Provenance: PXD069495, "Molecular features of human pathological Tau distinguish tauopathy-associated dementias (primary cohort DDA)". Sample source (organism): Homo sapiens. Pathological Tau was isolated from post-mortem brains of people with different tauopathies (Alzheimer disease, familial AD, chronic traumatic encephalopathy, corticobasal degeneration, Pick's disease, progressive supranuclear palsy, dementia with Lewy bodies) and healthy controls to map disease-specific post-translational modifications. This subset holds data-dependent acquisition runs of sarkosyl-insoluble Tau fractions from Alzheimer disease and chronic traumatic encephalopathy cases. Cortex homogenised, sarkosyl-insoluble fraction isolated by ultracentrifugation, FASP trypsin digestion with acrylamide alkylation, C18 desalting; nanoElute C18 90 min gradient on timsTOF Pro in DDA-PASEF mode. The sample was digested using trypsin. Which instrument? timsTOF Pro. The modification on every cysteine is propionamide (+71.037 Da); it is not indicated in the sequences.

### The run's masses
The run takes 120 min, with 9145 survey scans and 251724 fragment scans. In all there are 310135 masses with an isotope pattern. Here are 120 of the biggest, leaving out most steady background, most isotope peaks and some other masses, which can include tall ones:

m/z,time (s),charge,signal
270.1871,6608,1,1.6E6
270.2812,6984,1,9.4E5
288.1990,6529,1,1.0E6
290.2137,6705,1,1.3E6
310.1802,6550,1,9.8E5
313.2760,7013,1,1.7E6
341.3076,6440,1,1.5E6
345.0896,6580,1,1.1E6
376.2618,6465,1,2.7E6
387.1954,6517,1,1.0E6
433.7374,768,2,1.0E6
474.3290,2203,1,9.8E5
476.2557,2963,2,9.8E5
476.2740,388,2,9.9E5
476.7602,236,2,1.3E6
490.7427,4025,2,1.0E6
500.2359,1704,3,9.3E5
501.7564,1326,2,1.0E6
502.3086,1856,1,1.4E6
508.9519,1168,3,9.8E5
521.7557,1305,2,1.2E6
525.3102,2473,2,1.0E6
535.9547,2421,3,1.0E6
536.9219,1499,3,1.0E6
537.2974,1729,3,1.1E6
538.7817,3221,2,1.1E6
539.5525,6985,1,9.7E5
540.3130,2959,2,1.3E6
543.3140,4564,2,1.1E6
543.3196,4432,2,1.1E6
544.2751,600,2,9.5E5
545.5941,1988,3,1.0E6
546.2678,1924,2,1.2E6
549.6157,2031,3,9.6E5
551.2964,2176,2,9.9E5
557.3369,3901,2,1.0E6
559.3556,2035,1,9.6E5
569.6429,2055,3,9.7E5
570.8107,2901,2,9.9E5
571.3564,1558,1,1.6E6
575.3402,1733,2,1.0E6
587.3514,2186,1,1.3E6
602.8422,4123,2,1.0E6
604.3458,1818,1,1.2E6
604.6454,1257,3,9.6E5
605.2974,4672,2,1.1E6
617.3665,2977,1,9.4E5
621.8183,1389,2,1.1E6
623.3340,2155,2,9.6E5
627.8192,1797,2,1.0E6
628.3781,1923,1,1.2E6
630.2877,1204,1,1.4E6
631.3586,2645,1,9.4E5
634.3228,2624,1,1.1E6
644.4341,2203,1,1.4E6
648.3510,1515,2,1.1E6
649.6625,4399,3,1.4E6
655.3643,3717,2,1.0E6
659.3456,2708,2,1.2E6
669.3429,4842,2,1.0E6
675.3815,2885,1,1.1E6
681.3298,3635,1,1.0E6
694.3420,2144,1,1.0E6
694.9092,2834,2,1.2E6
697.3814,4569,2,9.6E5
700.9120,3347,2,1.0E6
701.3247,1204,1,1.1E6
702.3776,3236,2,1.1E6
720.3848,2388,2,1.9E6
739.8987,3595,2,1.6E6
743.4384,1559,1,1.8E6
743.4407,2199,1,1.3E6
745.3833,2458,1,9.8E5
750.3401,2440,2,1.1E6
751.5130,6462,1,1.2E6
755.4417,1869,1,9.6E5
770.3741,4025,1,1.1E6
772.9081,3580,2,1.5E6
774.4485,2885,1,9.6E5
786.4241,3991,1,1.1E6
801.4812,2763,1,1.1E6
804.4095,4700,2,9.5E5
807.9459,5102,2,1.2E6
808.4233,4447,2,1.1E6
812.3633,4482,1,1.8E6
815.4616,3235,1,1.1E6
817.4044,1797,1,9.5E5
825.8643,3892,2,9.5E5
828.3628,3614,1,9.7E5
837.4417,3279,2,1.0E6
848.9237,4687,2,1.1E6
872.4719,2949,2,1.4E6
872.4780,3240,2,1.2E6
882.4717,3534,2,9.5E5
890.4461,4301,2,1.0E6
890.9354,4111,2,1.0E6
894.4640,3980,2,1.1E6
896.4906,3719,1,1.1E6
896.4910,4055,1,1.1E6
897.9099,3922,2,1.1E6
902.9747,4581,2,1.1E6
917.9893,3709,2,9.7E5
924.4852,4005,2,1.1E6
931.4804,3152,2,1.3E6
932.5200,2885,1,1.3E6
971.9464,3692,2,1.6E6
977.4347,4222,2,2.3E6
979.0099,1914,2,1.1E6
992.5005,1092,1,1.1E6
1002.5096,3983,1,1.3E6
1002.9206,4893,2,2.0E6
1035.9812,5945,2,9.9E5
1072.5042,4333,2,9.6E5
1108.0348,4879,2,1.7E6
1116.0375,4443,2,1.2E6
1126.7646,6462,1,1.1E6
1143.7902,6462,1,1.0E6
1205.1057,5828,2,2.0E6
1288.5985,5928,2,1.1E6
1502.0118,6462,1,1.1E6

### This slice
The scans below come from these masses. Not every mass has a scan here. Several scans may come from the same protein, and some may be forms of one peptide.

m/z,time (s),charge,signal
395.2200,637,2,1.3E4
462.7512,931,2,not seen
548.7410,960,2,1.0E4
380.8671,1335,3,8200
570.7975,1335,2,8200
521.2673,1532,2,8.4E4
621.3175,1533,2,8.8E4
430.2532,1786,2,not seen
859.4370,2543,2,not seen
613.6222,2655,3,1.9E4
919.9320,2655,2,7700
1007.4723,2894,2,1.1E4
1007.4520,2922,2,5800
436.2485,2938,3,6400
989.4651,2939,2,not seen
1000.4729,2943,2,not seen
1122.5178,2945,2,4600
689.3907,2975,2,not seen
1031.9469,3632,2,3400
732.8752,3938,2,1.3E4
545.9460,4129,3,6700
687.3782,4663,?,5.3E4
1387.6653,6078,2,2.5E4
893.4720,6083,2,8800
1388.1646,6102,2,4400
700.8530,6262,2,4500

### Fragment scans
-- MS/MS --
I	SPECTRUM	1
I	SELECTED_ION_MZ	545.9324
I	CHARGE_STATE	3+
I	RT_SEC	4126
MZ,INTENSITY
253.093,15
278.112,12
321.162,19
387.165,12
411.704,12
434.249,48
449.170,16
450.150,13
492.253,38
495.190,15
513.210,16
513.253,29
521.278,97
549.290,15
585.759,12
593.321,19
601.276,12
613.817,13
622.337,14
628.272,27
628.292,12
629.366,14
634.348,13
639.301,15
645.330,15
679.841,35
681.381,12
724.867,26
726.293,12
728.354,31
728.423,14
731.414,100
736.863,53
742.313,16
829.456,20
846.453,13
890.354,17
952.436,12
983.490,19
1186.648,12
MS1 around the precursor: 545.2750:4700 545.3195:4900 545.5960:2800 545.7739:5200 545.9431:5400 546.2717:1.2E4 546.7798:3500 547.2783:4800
What each peak is: 321.162 (y2 +CK), 434.249 (y3 +L), 521.278 (y4 +S), 634.348 (y5 +L), 731.414 (y6 +P), 846.453 (y7 +D), 983.490 (y8 +H), 492.253 (y8^2+), 622.337 (y10^2+ +FL), 679.841 (y11^2+ +D), 736.863 (y12^2+ +N), 278.112 (b2 +YN), 613.817 (y10-NH3^2+), 728.354 (y12-NH3^2+), 387.165 (b6-NH3^2+), 253.093 (HD internal)
Putative peptide: YNDFLHDPLSLCK, 0.99

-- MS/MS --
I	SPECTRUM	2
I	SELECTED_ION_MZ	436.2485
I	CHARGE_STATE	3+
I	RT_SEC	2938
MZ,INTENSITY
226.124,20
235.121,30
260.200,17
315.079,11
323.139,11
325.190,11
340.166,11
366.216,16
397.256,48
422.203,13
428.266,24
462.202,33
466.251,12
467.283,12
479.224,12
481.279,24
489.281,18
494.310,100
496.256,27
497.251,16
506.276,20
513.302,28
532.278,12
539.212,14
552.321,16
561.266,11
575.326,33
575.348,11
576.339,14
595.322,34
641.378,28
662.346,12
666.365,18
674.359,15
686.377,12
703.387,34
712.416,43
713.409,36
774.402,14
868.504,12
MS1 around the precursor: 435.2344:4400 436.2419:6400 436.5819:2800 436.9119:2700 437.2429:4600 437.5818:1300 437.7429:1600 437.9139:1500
What each peak is: 260.200 (y2 +IK), 397.256 (y3 +H), 494.310 (y4 +P), 641.378 (y5 +F), 712.416 (y6 +A), 868.504 (y8 +GV), 340.166 (b3 +NPQ), 496.256 (b5 +VG), 595.322 (b6 +V), 666.365 (b7 +A), 323.139 (b3-NH3), 422.203 (b4-NH3), 479.224 (b5-NH3), 235.121 (PH internal), 325.190 (PQV internal), 481.279 (PQVGV internal)
Putative peptide: NPQVGVAFPHIK, 0.99

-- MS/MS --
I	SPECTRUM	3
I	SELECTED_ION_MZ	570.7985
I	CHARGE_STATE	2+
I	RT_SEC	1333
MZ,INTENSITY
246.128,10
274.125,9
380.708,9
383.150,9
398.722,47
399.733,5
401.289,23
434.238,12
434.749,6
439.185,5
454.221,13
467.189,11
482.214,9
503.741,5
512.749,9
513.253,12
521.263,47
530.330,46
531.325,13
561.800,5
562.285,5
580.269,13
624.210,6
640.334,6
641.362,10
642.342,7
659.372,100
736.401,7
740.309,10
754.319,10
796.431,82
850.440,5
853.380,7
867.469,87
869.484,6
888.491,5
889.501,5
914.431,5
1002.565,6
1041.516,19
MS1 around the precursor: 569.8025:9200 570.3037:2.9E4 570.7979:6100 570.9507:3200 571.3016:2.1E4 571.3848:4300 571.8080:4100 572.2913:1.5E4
What each peak is: 401.289 (y3 +LLR), 530.330 (y4 +E), 659.372 (y5 +E), 796.431 (y6 +H), 398.722 (y6^2+), 867.469 (y7 +A), 434.238 (y7^2+), 1041.516 (y8 +C), 521.263 (y8^2+), 274.125 (b2 +VC), 482.214 (b4 +AH), 740.309 (b6 +EE), 853.380 (b7 +L), 641.362 (y5-H2O), 642.342 (y5-NH3), 850.440 (y7-NH3), 512.749 (y8-NH3^2+), 246.128 (a2), 454.221 (a4), 562.285 (precursor-NH3^2+), 383.150 (CAH internal), 467.189 (AHEE internal)
Putative peptide: VCAHEELLR, 0.99

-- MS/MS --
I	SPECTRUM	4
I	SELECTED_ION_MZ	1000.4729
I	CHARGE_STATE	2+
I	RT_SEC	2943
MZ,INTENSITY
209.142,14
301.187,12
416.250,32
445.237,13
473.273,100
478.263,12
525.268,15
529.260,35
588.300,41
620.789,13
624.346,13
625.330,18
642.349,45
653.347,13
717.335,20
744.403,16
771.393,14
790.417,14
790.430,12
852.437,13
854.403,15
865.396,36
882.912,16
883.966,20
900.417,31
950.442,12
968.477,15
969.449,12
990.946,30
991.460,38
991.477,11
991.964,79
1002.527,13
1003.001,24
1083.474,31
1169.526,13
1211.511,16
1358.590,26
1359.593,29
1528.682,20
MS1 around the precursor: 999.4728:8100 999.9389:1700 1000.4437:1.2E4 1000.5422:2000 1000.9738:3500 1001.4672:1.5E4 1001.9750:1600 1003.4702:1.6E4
What each peak is: 416.250 (y4), 473.273 (y5 +G), 588.300 (y6 +D), 717.335 (y7 +E), 854.403 (y8 +H), 1083.474 (y10 +DN), 1211.511 (y11 +Q), 1358.590 (y12 +F), 900.417 (y16^2+), 529.260 (b5), 642.349 (b6 +I), 301.187 (y3-H2O), 950.442 (y9-H2O), 624.346 (b6-H2O), 625.330 (b6-NH3), 771.393 (b7-H2O), 991.460 (precursor-H2O^2+), 991.964 (precursor-NH3^2+), 1359.593 (y12 M+1)
Putative peptide: VTAQEIFQDNHEDGPTAK, 0.99

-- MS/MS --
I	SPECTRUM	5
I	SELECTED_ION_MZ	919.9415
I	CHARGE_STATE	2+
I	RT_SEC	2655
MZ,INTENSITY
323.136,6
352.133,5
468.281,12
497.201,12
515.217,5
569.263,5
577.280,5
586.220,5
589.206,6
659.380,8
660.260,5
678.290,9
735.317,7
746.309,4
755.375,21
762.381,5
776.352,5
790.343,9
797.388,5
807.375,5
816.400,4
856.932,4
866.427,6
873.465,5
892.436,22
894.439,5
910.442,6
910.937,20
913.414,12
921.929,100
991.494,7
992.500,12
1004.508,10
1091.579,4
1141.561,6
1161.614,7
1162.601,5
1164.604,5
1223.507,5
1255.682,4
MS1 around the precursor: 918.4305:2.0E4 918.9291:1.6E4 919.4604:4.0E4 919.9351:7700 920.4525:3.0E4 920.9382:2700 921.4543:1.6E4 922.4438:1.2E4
What each peak is: 755.375 (y6), 892.436 (y7 +H), 991.494 (y8 +V), 1161.614 (y10 +AV), 762.381 (y13^2+ +AQY), 515.217 (b5), 790.343 (b14^2+), 497.201 (b5-H2O), 660.260 (b6-H2O), 910.937 (precursor-H2O^2+)
Putative peptide: EGEAQYAVVHCTGYIK, 0.90

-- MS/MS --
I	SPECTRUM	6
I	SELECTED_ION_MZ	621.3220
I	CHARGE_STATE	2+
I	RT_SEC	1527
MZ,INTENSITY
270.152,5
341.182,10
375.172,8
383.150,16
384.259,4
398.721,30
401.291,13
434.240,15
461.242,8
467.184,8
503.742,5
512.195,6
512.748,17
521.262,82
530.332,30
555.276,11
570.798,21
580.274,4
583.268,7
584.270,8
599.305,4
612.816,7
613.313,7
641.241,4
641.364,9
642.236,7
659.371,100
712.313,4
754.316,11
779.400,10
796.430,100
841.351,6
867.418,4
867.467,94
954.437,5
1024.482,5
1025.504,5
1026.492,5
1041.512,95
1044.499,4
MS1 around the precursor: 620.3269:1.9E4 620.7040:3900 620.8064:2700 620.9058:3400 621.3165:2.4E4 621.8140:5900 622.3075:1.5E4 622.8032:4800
Against scan 3, this peptide measures about 101.05 Da heavier. The peaks in common include scan 3's y4, y5, y6, y6^2+, y7, y7^2+, y8 and y8^2+. Moved by the same mass: scan 3's b2 to 375.172 (b3 here), b4 to 583.268 (b5 here), b6 to 841.351 (b7 here), b7 to 954.437 (b8 here).
What each peak is: 401.291 (y3 +LLR), 530.332 (y4 +E), 659.371 (y5 +E), 796.430 (y6 +H), 398.721 (y6^2+), 867.467 (y7 +A), 434.240 (y7^2+), 1041.512 (y8 +C), 521.262 (y8^2+), 570.798 (y9^2+ +V), 375.172 (b3 +TVC), 583.268 (b5 +AH), 712.313 (b6 +E), 841.351 (b7 +E), 954.437 (b8 +L), 384.259 (y3-NH3), 641.364 (y5-H2O), 779.400 (y6-NH3), 1024.482 (y8-NH3), 512.748 (y8-NH3^2+), 555.276 (a5), 612.816 (precursor-NH3^2+), 383.150 (CAH internal), 512.195 (CAHE internal), 613.313 (precursor-NH3^2+ M+1)
Putative peptide: TVCAHEELLR, 0.99

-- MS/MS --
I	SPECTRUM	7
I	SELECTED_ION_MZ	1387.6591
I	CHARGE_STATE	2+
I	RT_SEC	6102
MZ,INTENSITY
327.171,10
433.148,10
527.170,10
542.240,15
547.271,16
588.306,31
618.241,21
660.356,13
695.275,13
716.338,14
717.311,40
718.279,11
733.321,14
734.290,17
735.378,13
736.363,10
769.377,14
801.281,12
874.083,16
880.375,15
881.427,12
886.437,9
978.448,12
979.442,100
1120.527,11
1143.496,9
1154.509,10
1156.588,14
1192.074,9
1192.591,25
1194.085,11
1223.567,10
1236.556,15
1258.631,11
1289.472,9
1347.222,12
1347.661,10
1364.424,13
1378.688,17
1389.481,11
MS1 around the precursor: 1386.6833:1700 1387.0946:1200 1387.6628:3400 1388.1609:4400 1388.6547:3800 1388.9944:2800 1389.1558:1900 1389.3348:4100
What each peak is: 547.271 (y5), 660.356 (y6 +I), 618.241 (b5), 717.311 (b6 +V), 880.375 (b7 +Y), 979.442 (b8 +V), 588.306 (PEVYV internal)
Putative peptide: DEFPEVYVPTVFENYVADIEVDGK, 0.90

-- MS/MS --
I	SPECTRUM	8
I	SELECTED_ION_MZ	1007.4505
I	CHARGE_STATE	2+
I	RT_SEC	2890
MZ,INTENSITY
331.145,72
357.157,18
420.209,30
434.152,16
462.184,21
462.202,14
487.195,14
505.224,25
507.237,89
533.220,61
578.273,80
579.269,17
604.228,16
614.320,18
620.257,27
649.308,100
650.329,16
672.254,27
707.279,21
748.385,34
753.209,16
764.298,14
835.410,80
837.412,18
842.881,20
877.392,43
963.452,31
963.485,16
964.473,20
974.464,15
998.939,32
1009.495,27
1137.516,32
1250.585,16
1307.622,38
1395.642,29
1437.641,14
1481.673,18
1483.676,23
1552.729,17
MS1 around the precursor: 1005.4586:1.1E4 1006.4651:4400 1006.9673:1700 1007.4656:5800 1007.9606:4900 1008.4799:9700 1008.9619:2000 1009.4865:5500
What each peak is: 420.209 (y3 +CAR), 507.237 (y4 +S), 578.273 (y5 +A), 649.308 (y6 +A), 748.385 (y7 +V), 835.410 (y8 +S), 963.452 (y9 +Q), 1137.516 (y10 +C), 1250.585 (y11 +L), 1307.622 (y12 +G), 1481.673 (y14 +SS), 1552.729 (y15 +A), 331.145 (b3 +CGV), 462.184 (b4 +M), 533.220 (b5 +A), 620.257 (b6 +S), 707.279 (b7 +S), 764.298 (b8 +G), 877.392 (b9 +L), 505.224 (a5), 998.939 (precursor-NH3^2+)
Putative peptide: CGVMASSGLCQSVAASCAR, 0.99

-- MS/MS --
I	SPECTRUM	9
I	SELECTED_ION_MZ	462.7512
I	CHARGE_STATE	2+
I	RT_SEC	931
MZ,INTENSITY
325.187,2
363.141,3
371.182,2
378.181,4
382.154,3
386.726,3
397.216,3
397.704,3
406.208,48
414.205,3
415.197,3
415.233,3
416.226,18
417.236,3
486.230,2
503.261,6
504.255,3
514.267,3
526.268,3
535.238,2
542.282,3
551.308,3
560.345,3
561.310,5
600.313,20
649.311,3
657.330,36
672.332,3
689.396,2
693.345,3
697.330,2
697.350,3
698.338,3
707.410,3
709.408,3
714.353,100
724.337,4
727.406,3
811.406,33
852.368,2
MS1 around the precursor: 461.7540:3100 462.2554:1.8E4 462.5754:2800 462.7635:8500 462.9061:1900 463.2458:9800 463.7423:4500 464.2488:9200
What each peak is: 416.226 (y4), 503.261 (y5 +S), 600.313 (y6 +P), 657.330 (y7 +G), 714.353 (y8 +G), 811.406 (y9 +P), 406.208 (y9^2+), 325.187 (b4), 486.230 (y5-NH3), 697.330 (y8-NH3)
Putative peptide: IPGGPSPGSR, 0.99

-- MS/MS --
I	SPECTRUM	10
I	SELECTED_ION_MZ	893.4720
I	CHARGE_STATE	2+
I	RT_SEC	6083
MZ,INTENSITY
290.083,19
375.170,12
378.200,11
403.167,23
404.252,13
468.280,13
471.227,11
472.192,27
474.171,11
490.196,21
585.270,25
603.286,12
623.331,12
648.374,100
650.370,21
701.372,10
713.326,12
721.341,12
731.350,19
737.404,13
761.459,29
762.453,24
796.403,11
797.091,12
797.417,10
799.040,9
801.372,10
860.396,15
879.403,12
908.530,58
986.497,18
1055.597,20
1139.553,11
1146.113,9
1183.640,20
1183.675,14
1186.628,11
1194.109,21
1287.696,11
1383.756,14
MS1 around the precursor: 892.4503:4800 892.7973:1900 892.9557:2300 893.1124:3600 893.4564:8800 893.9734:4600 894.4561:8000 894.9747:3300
What each peak is: 404.252 (y4), 648.374 (y6 +PF), 761.459 (y7 +L), 908.530 (y8 +F), 1055.597 (y9 +F), 290.083 (b2 +CD), 403.167 (b3 +I), 490.196 (b4 +S), 603.286 (b5 +L), 731.350 (b6 +Q), 472.192 (b4-H2O), 585.270 (b5-H2O), 713.326 (b6-H2O), 860.396 (b7-H2O), 375.170 (a3)
Putative peptide: CDISLQFFLPFSLGK, 0.99

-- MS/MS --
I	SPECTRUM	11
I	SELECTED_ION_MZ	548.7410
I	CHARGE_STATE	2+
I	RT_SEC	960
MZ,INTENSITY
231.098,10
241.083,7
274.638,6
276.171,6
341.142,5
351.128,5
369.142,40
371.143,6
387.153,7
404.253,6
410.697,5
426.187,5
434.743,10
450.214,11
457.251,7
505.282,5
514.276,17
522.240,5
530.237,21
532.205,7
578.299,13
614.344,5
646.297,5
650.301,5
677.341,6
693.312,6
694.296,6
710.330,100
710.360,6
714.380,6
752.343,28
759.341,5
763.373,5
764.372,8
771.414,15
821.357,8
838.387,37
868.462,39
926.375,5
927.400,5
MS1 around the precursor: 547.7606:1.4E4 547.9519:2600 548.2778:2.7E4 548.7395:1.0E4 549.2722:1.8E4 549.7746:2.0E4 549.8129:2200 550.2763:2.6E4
What each peak is: 276.171 (y2 +TR), 450.214 (y3 +C), 710.330 (y5 +YP), 838.387 (y6 +Q), 387.153 (b3 +EEQ), 530.237 (y4-NH3), 693.312 (y5-NH3), 821.357 (y6-NH3), 410.697 (y6-H2O^2+), 241.083 (b2-H2O), 369.142 (b3-H2O), 532.205 (b4-H2O), 231.098 (a2)
Putative peptide: EEQYPCTR, 0.95

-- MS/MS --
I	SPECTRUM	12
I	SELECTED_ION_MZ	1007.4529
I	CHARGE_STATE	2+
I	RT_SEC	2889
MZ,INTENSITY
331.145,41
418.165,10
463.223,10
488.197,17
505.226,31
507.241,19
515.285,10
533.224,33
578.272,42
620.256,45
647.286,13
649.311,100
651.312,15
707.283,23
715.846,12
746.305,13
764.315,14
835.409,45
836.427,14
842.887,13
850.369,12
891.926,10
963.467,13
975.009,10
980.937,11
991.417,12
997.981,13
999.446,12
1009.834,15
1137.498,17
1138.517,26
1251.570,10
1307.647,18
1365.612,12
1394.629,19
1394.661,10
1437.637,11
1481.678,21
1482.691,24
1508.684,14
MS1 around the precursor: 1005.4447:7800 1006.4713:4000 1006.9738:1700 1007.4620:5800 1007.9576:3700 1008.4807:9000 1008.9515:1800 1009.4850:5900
Same precursor as scan 8 and at about the same time. Recurring here: that scan's b8, y4, y5, y6, y8, y9, y10 and y14.
What each peak is: 507.241 (y4), 578.272 (y5 +A), 649.311 (y6 +A), 835.409 (y8 +SV), 963.467 (y9 +Q), 1137.498 (y10 +C), 1394.661 (y13 +SGL), 1481.678 (y14 +S), 891.926 (y17^2+ +VMA), 331.145 (b3 +CGV), 533.224 (b5 +MA), 620.256 (b6 +S), 707.283 (b7 +S), 764.315 (b8 +G), 1365.612 (b13), 746.305 (b8-H2O), 505.226 (a5), 1482.691 (y14 M+1)
Putative peptide: CGVMASSGLCQSVAASCAR, 0.99

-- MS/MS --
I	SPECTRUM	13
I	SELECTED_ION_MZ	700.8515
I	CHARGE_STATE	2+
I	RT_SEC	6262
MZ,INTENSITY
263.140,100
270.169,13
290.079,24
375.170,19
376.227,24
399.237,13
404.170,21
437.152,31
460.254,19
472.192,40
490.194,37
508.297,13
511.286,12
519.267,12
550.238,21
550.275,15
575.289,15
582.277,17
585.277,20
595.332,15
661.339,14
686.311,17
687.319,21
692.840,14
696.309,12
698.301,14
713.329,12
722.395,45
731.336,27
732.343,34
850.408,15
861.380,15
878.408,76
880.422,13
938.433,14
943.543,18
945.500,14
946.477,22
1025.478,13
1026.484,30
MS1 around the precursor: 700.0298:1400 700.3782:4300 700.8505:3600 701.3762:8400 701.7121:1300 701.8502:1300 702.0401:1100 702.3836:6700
Compared with scan 10, the neutral mass is about 385.24 Da lighter. Shared peaks include that scan's b2, b4 and b6. Moved by the same mass: scan 10's y6 to 263.140 (y2 here), y7 to 376.227 (y3 here).
What each peak is: 263.140 (y2 +PF), 376.227 (y3 +L), 290.079 (b2 +CD), 490.194 (b4 +IS), 731.336 (b6 +LQ), 878.408 (b7 +F), 1025.478 (b8 +F), 472.192 (b4-H2O), 585.277 (b5-H2O), 713.329 (b6-H2O), 861.380 (b7-NH3), 375.170 (a3), 850.408 (a7)
Putative peptide: CDISLQFFLPF, 0.99

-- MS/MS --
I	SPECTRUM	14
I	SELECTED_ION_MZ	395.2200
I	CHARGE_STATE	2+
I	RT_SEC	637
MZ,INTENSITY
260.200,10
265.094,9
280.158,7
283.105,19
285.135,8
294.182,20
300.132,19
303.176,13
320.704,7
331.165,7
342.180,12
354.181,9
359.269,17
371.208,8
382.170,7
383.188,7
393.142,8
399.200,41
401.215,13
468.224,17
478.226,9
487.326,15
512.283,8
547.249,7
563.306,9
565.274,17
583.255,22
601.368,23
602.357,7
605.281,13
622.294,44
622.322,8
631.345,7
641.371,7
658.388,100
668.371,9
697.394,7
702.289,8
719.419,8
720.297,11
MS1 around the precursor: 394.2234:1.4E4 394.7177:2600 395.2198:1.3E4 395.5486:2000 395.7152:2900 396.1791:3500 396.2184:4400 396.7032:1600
What each peak is: 260.200 (y2 +LK), 359.269 (y3 +V), 487.326 (y4 +Q), 601.368 (y5 +N), 658.388 (y6 +G), 641.371 (y6-NH3), 300.132 (GNQ internal), 342.180 (NQV internal), 399.200 (GNQV internal)
Putative peptide: MGNQVLK, 0.99

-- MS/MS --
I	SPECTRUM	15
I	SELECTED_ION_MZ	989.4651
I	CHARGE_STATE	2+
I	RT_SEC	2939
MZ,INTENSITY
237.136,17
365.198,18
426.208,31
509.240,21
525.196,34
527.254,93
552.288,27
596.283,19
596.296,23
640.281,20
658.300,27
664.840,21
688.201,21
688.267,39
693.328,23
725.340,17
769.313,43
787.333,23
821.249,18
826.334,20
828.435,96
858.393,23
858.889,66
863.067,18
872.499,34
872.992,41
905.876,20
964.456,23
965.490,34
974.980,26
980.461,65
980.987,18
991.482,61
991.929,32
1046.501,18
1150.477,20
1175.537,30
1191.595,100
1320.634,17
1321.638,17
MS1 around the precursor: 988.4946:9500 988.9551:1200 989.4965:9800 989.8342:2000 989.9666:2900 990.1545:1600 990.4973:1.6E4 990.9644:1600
What each peak is: 828.435 (y7), 965.490 (y8 +H), 1191.595 (y10 +PE), 596.296 (y10^2+), 1320.634 (y11 +E), 858.393 (y14^2+ +YTM), 426.208 (b3 +VYY), 527.254 (b4 +T), 658.300 (b5 +M), 787.333 (b6 +E), 1150.477 (b9 +PEH), 509.240 (b4-H2O), 640.281 (b5-H2O), 769.313 (b6-H2O), 980.461 (precursor-H2O^2+), 1321.638 (y11 M+1)
Putative peptide: VYYTMEPEHPVGNWQK, 0.90

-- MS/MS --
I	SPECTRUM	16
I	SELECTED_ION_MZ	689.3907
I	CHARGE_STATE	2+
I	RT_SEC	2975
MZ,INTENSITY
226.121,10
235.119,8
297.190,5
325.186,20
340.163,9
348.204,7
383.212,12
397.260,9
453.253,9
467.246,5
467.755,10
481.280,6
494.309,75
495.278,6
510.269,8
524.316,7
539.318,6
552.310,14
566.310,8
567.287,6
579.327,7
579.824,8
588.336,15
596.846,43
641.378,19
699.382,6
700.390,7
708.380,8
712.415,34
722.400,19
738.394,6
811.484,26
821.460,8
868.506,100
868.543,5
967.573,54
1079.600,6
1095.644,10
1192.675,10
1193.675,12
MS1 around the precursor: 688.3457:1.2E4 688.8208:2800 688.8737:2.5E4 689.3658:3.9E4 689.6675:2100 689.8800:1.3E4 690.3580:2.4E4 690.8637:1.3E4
Against scan 2, this peptide measures about 71.04 Da heavier. Recurring here: scan 2's y3, y4, y5, y6 and y8. Moved by the same mass: scan 2's b5 to 567.287 (b6 here).
What each peak is: 397.260 (y3 +HIK), 494.309 (y4 +P), 641.378 (y5 +F), 712.415 (y6 +A), 811.484 (y7 +V), 868.506 (y8 +G), 967.573 (y9 +V), 1192.675 (y11 +PQ), 596.846 (y11^2+), 510.269 (b5), 567.287 (b6 +G), 588.336 (y11-NH3^2+), 235.119 (PH internal), 325.186 (PQV internal), 340.163 (NPQ internal), 348.204 (PHI internal), 481.280 (PQVGV internal), 1193.675 (y11 M+1)
Putative peptide: ANPQVGVAFPHIK, 0.99

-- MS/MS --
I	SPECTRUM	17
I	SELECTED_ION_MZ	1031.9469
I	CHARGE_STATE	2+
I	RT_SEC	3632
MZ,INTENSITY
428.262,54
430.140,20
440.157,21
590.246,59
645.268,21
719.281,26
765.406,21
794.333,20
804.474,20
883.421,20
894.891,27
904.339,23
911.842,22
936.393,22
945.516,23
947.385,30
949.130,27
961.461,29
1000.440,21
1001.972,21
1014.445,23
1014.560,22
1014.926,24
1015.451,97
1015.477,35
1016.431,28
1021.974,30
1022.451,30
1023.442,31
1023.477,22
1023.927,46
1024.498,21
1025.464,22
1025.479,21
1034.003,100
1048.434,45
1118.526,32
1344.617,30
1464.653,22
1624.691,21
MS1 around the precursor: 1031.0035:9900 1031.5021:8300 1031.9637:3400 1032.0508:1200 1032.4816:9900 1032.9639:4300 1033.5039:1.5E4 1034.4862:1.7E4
What each peak is: 428.262 (y4), 1015.451 (y9), 1344.617 (y12 +DLT), 590.246 (b5), 719.281 (b6 +E), 947.385 (b8 +DL), 1048.434 (b9 +T), 1023.442 (precursor-NH3^2+)
Putative peptide: WM(+15.99)QGAEDLTPEDDMPVGR, 0.90

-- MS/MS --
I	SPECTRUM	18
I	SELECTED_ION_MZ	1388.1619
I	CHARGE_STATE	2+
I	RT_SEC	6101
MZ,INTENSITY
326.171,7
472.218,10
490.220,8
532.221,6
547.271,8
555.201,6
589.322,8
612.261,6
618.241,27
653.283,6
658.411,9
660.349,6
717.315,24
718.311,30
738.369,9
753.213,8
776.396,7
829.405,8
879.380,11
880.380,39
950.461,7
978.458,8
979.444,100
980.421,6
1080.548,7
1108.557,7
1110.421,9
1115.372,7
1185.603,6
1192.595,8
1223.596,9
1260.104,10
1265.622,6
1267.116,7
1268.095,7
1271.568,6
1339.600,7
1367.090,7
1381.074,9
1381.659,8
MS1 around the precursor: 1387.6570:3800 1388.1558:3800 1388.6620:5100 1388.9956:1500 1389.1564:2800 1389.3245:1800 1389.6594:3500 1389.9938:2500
What each peak is: 547.271 (y5), 660.349 (y6 +I), 1108.557 (y10), 1223.596 (y11 +N(+0.98)), 1192.595 (y21^2+), 618.241 (b5), 717.315 (b6 +V), 880.380 (b7 +Y), 979.444 (b8 +V), 829.405 (y8-NH3), 326.171 (PEV internal)
Putative peptide: DEFPEVYVPTVFEN(+0.98)YVADIEVDGK, 0.50 / DEFPEVYVPTVFENYVADIEVDGK selected as M+1, 0.25
The extra dalton could be deamidation or an isotope peak.

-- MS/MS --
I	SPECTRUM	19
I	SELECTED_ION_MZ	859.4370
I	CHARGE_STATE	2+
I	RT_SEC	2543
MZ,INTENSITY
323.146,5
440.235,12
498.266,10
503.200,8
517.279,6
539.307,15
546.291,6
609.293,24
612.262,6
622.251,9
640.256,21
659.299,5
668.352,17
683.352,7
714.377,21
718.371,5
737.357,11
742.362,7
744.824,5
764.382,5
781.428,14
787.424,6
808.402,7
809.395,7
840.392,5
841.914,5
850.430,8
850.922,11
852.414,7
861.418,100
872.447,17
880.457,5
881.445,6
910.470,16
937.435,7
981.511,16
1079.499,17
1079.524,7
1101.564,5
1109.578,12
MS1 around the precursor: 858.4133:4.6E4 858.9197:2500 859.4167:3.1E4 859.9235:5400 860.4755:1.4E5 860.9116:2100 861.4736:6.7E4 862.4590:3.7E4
What each peak is: 440.235 (y3 +HQR), 539.307 (y4 +V), 668.352 (y5 +E), 781.428 (y6 +L), 910.470 (y7 +E), 981.511 (y8 +A), 1109.578 (y9 +Q), 683.352 (y11^2+ +QQ), 609.293 (b5), 737.357 (b6 +Q), 808.402 (b7 +A), 937.435 (b8 +E), 546.291 (y9-H2O^2+), 850.430 (precursor-H2O^2+), 850.922 (precursor-NH3^2+), 498.266 (LQQQ internal)
Putative peptide: (-17.03)-QLQQQQAELEVHQR, 0.99

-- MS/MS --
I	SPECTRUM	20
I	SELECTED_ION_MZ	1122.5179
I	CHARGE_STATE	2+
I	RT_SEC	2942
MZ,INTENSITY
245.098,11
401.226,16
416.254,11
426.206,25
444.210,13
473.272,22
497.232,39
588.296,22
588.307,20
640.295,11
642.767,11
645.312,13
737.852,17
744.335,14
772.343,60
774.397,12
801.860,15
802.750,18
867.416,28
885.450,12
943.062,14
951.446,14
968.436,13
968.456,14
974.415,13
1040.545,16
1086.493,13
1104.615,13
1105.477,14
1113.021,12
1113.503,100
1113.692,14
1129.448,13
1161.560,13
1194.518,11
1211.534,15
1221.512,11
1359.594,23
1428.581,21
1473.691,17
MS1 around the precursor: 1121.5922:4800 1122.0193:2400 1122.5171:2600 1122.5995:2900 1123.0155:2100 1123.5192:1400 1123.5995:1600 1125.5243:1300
What each peak is: 416.254 (y4), 473.272 (y5 +G), 588.296 (y6 +D), 968.436 (y9 +NHE), 1211.534 (y11 +QD), 444.210 (b4), 772.343 (b7 +AQE), 1194.518 (y11-NH3), 426.206 (b4-H2O), 497.232 (b5-H2O), 867.416 (b8-H2O), 1113.021 (precursor-H2O^2+), 1113.503 (precursor-NH3^2+)
Putative peptide: DQVTAQEIFQDNHEDGPTAK selected as M+1, 0.85

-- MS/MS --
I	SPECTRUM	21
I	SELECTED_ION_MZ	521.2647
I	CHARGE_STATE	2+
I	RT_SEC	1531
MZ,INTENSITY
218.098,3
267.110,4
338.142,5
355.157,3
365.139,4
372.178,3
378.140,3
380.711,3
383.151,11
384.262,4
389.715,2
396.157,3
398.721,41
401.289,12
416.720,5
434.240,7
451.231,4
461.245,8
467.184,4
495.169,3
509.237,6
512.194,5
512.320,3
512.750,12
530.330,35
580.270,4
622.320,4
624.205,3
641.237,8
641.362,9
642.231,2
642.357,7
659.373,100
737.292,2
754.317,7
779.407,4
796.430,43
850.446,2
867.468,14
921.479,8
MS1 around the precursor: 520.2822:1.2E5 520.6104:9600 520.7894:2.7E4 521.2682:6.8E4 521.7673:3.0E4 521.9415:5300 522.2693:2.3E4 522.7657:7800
Against scan 3, this peptide measures about 99.07 Da lighter. Recurring here: that scan's y3, y4, y5, y6, y6^2+, y7 and y7^2+. Moved by the same mass: scan 3's b4 to 383.151 (b3 here), b6 to 641.237 (b5 here), b7 to 754.317 (b6 here).
What each peak is: 401.289 (y3 +LLR), 530.330 (y4 +E), 659.373 (y5 +E), 796.430 (y6 +H), 398.721 (y6^2+), 867.468 (y7 +A), 434.240 (y7^2+), 383.151 (b3 +CAH), 512.194 (b4 +E), 641.237 (b5 +E), 754.317 (b6 +L), 384.262 (y3-NH3), 512.320 (y4-H2O), 641.362 (y5-H2O), 642.357 (y5-NH3), 779.407 (y6-NH3), 389.715 (y6-H2O^2+), 850.446 (y7-NH3), 365.139 (b3-H2O), 218.098 (a2), 355.157 (a3), 512.750 (precursor-NH3^2+), 267.110 (HE internal), 372.178 (EEL internal), 509.237 (HEEL internal)
Putative peptide: CAHEELLR, 0.99

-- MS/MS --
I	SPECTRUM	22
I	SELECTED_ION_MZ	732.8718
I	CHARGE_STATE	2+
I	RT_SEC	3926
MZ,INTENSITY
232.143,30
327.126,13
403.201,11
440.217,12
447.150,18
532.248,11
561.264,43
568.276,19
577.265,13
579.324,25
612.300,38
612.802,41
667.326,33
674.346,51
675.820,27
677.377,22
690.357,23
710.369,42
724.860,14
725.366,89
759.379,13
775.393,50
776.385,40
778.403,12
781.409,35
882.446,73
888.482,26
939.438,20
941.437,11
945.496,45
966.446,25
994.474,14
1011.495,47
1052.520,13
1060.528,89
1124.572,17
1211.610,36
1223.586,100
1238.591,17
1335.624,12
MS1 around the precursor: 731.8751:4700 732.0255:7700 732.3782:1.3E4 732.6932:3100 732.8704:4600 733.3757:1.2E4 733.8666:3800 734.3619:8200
What each peak is: 232.143 (y2 +GR), 561.264 (y5 +DVD), 674.346 (y6 +L), 775.393 (y7 +T), 888.482 (y8 +L), 945.496 (y9 +G), 1060.528 (y10 +N(+0.98)), 1223.586 (y11 +Y), 612.300 (y11^2+), 577.265 (b5), 690.357 (b6 +L), 667.326 (y12-H2O^2+), 612.802 (y11^2+ M+1)
Putative peptide: IQYN(+0.98)GLTLDVDGR, 0.99

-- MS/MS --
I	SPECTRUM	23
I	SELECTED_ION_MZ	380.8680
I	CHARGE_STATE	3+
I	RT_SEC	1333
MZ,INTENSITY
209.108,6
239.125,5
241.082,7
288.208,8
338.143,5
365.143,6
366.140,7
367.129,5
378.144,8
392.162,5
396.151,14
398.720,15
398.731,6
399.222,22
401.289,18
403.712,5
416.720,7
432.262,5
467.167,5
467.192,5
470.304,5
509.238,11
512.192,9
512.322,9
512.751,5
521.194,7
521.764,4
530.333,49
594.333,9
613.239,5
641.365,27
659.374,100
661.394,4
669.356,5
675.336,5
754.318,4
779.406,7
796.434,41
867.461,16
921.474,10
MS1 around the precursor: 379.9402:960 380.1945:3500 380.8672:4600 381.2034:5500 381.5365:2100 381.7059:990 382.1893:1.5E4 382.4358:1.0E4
The same neutral mass as scan 3, at another charge and at about the same time. The peaks in common include that scan's y3, y4, y5, y6, y6^2+ and y7.
What each peak is: 288.208 (y2 +LR), 401.289 (y3 +L), 530.333 (y4 +E), 659.374 (y5 +E), 796.434 (y6 +H), 398.720 (y6^2+), 867.461 (y7 +A), 512.322 (y4-H2O), 641.365 (y5-H2O), 779.406 (y6-NH3), 512.751 (y8-NH3^2+), 378.144 (HEE-H2O internal), 396.151 (HEE internal), 467.192 (AHEE internal), 509.238 (HEEL internal), 512.192 (CAHE internal)
Putative peptide: VCAHEELLR, 0.99

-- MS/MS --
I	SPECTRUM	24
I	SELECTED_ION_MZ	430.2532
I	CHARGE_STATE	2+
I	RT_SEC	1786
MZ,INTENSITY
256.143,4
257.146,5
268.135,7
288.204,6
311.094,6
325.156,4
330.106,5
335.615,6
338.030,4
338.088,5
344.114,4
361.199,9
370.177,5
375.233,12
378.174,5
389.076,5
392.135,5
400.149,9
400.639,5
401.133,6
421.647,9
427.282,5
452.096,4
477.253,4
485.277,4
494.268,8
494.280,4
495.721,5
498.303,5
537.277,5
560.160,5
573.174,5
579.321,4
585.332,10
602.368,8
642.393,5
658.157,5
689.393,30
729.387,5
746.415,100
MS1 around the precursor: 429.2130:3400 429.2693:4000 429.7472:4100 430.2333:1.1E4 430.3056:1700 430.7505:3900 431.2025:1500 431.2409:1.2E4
What each peak is: 288.204 (y2 +IR), 375.233 (y3 +S), 602.368 (y5 +NL), 689.393 (y6 +S), 746.415 (y7 +G), 485.277 (b5), 585.332 (y5-NH3), 729.387 (y7-NH3)
Putative peptide: IGSNLSIR, 0.99

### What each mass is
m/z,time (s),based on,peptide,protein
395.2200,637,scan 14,MGNQVLK,XRCC5
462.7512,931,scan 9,IPGGPSPGSR,PLBD2
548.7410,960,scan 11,EEQYPCTR,MFAP2
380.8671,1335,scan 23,VCAHEELLR,MFAP2
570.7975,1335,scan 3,VCAHEELLR,MFAP2
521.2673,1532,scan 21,CAHEELLR,MFAP2
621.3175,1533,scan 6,TVCAHEELLR,MFAP2
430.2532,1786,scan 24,IGSNLSIR,XRCC5
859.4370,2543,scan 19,(-17.03)-QLQQQQAELEVHQR,ARNT2
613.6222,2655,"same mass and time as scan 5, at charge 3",EGEAQYAVVHCTGYIK,ARNT2
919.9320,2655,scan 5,EGEAQYAVVHCTGYIK,ARNT2
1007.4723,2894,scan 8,CGVMASSGLCQSVAASCAR,MFAP2
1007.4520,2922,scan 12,CGVMASSGLCQSVAASCAR,MFAP2
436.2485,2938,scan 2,NPQVGVAFPHIK,XRCC5
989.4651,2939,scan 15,VYYTMEPEHPVGNWQK,PTPRS
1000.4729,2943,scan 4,VTAQEIFQDNHEDGPTAK,XRCC5
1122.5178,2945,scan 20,DQVTAQEIFQDNHEDGPTAK selected as M+1,XRCC5
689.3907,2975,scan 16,ANPQVGVAFPHIK,XRCC5
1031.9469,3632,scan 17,WM(+15.99)QGAEDLTPEDDMPVGR,PTPRS
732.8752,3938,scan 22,IQYN(+0.98)GLTLDVDGR,PTPRS
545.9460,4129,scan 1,YNDFLHDPLSLCK,PLBD2
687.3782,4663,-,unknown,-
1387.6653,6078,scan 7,DEFPEVYVPTVFENYVADIEVDGK,RHOB
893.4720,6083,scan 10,CDISLQFFLPFSLGK,XRCC5
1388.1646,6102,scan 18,DEFPEVYVPTVFEN(+0.98)YVADIEVDGK (only a guess),"RHOB, if the peptide is right"
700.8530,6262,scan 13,CDISLQFFLPF,XRCC5

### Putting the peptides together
- Scans 1 and 9: 2 peptides of Putative phospholipase B-like 2 (PLBD2, Q8NHP8). These scans cover residues 387-396 and 481-493 of its 589 residues.
- Scans 2, 4, 10, 13, 14, 16, 20 and 24: 8 peptides of X-ray repair cross-complementing protein 5 (XRCC5, P13010). These scans cover residues 157-171, 253-260, 357-363, 401-413 and 546-565 of its 732 residues.
- Scans 3, 6, 8, 11, 12, 21 and 23: 5 peptides of Microfibrillar-associated protein 2 (MFAP2, P55001). These scans cover residues 99-106, 140-149 and 160-178 of its 183 residues.
- Scans 5 and 19: 2 peptides of Aryl hydrocarbon receptor nuclear translocator 2 (ARNT2, Q9HBZ2). These scans cover residues 272-287 and 440-453 of its 717 residues.
- Scans 15, 17 and 22: 3 peptides of Receptor-type tyrosine-protein phosphatase S (PTPRS, Q13332). These scans cover residues 278-295, 462-477 and 1068-1080 of its 1948 residues.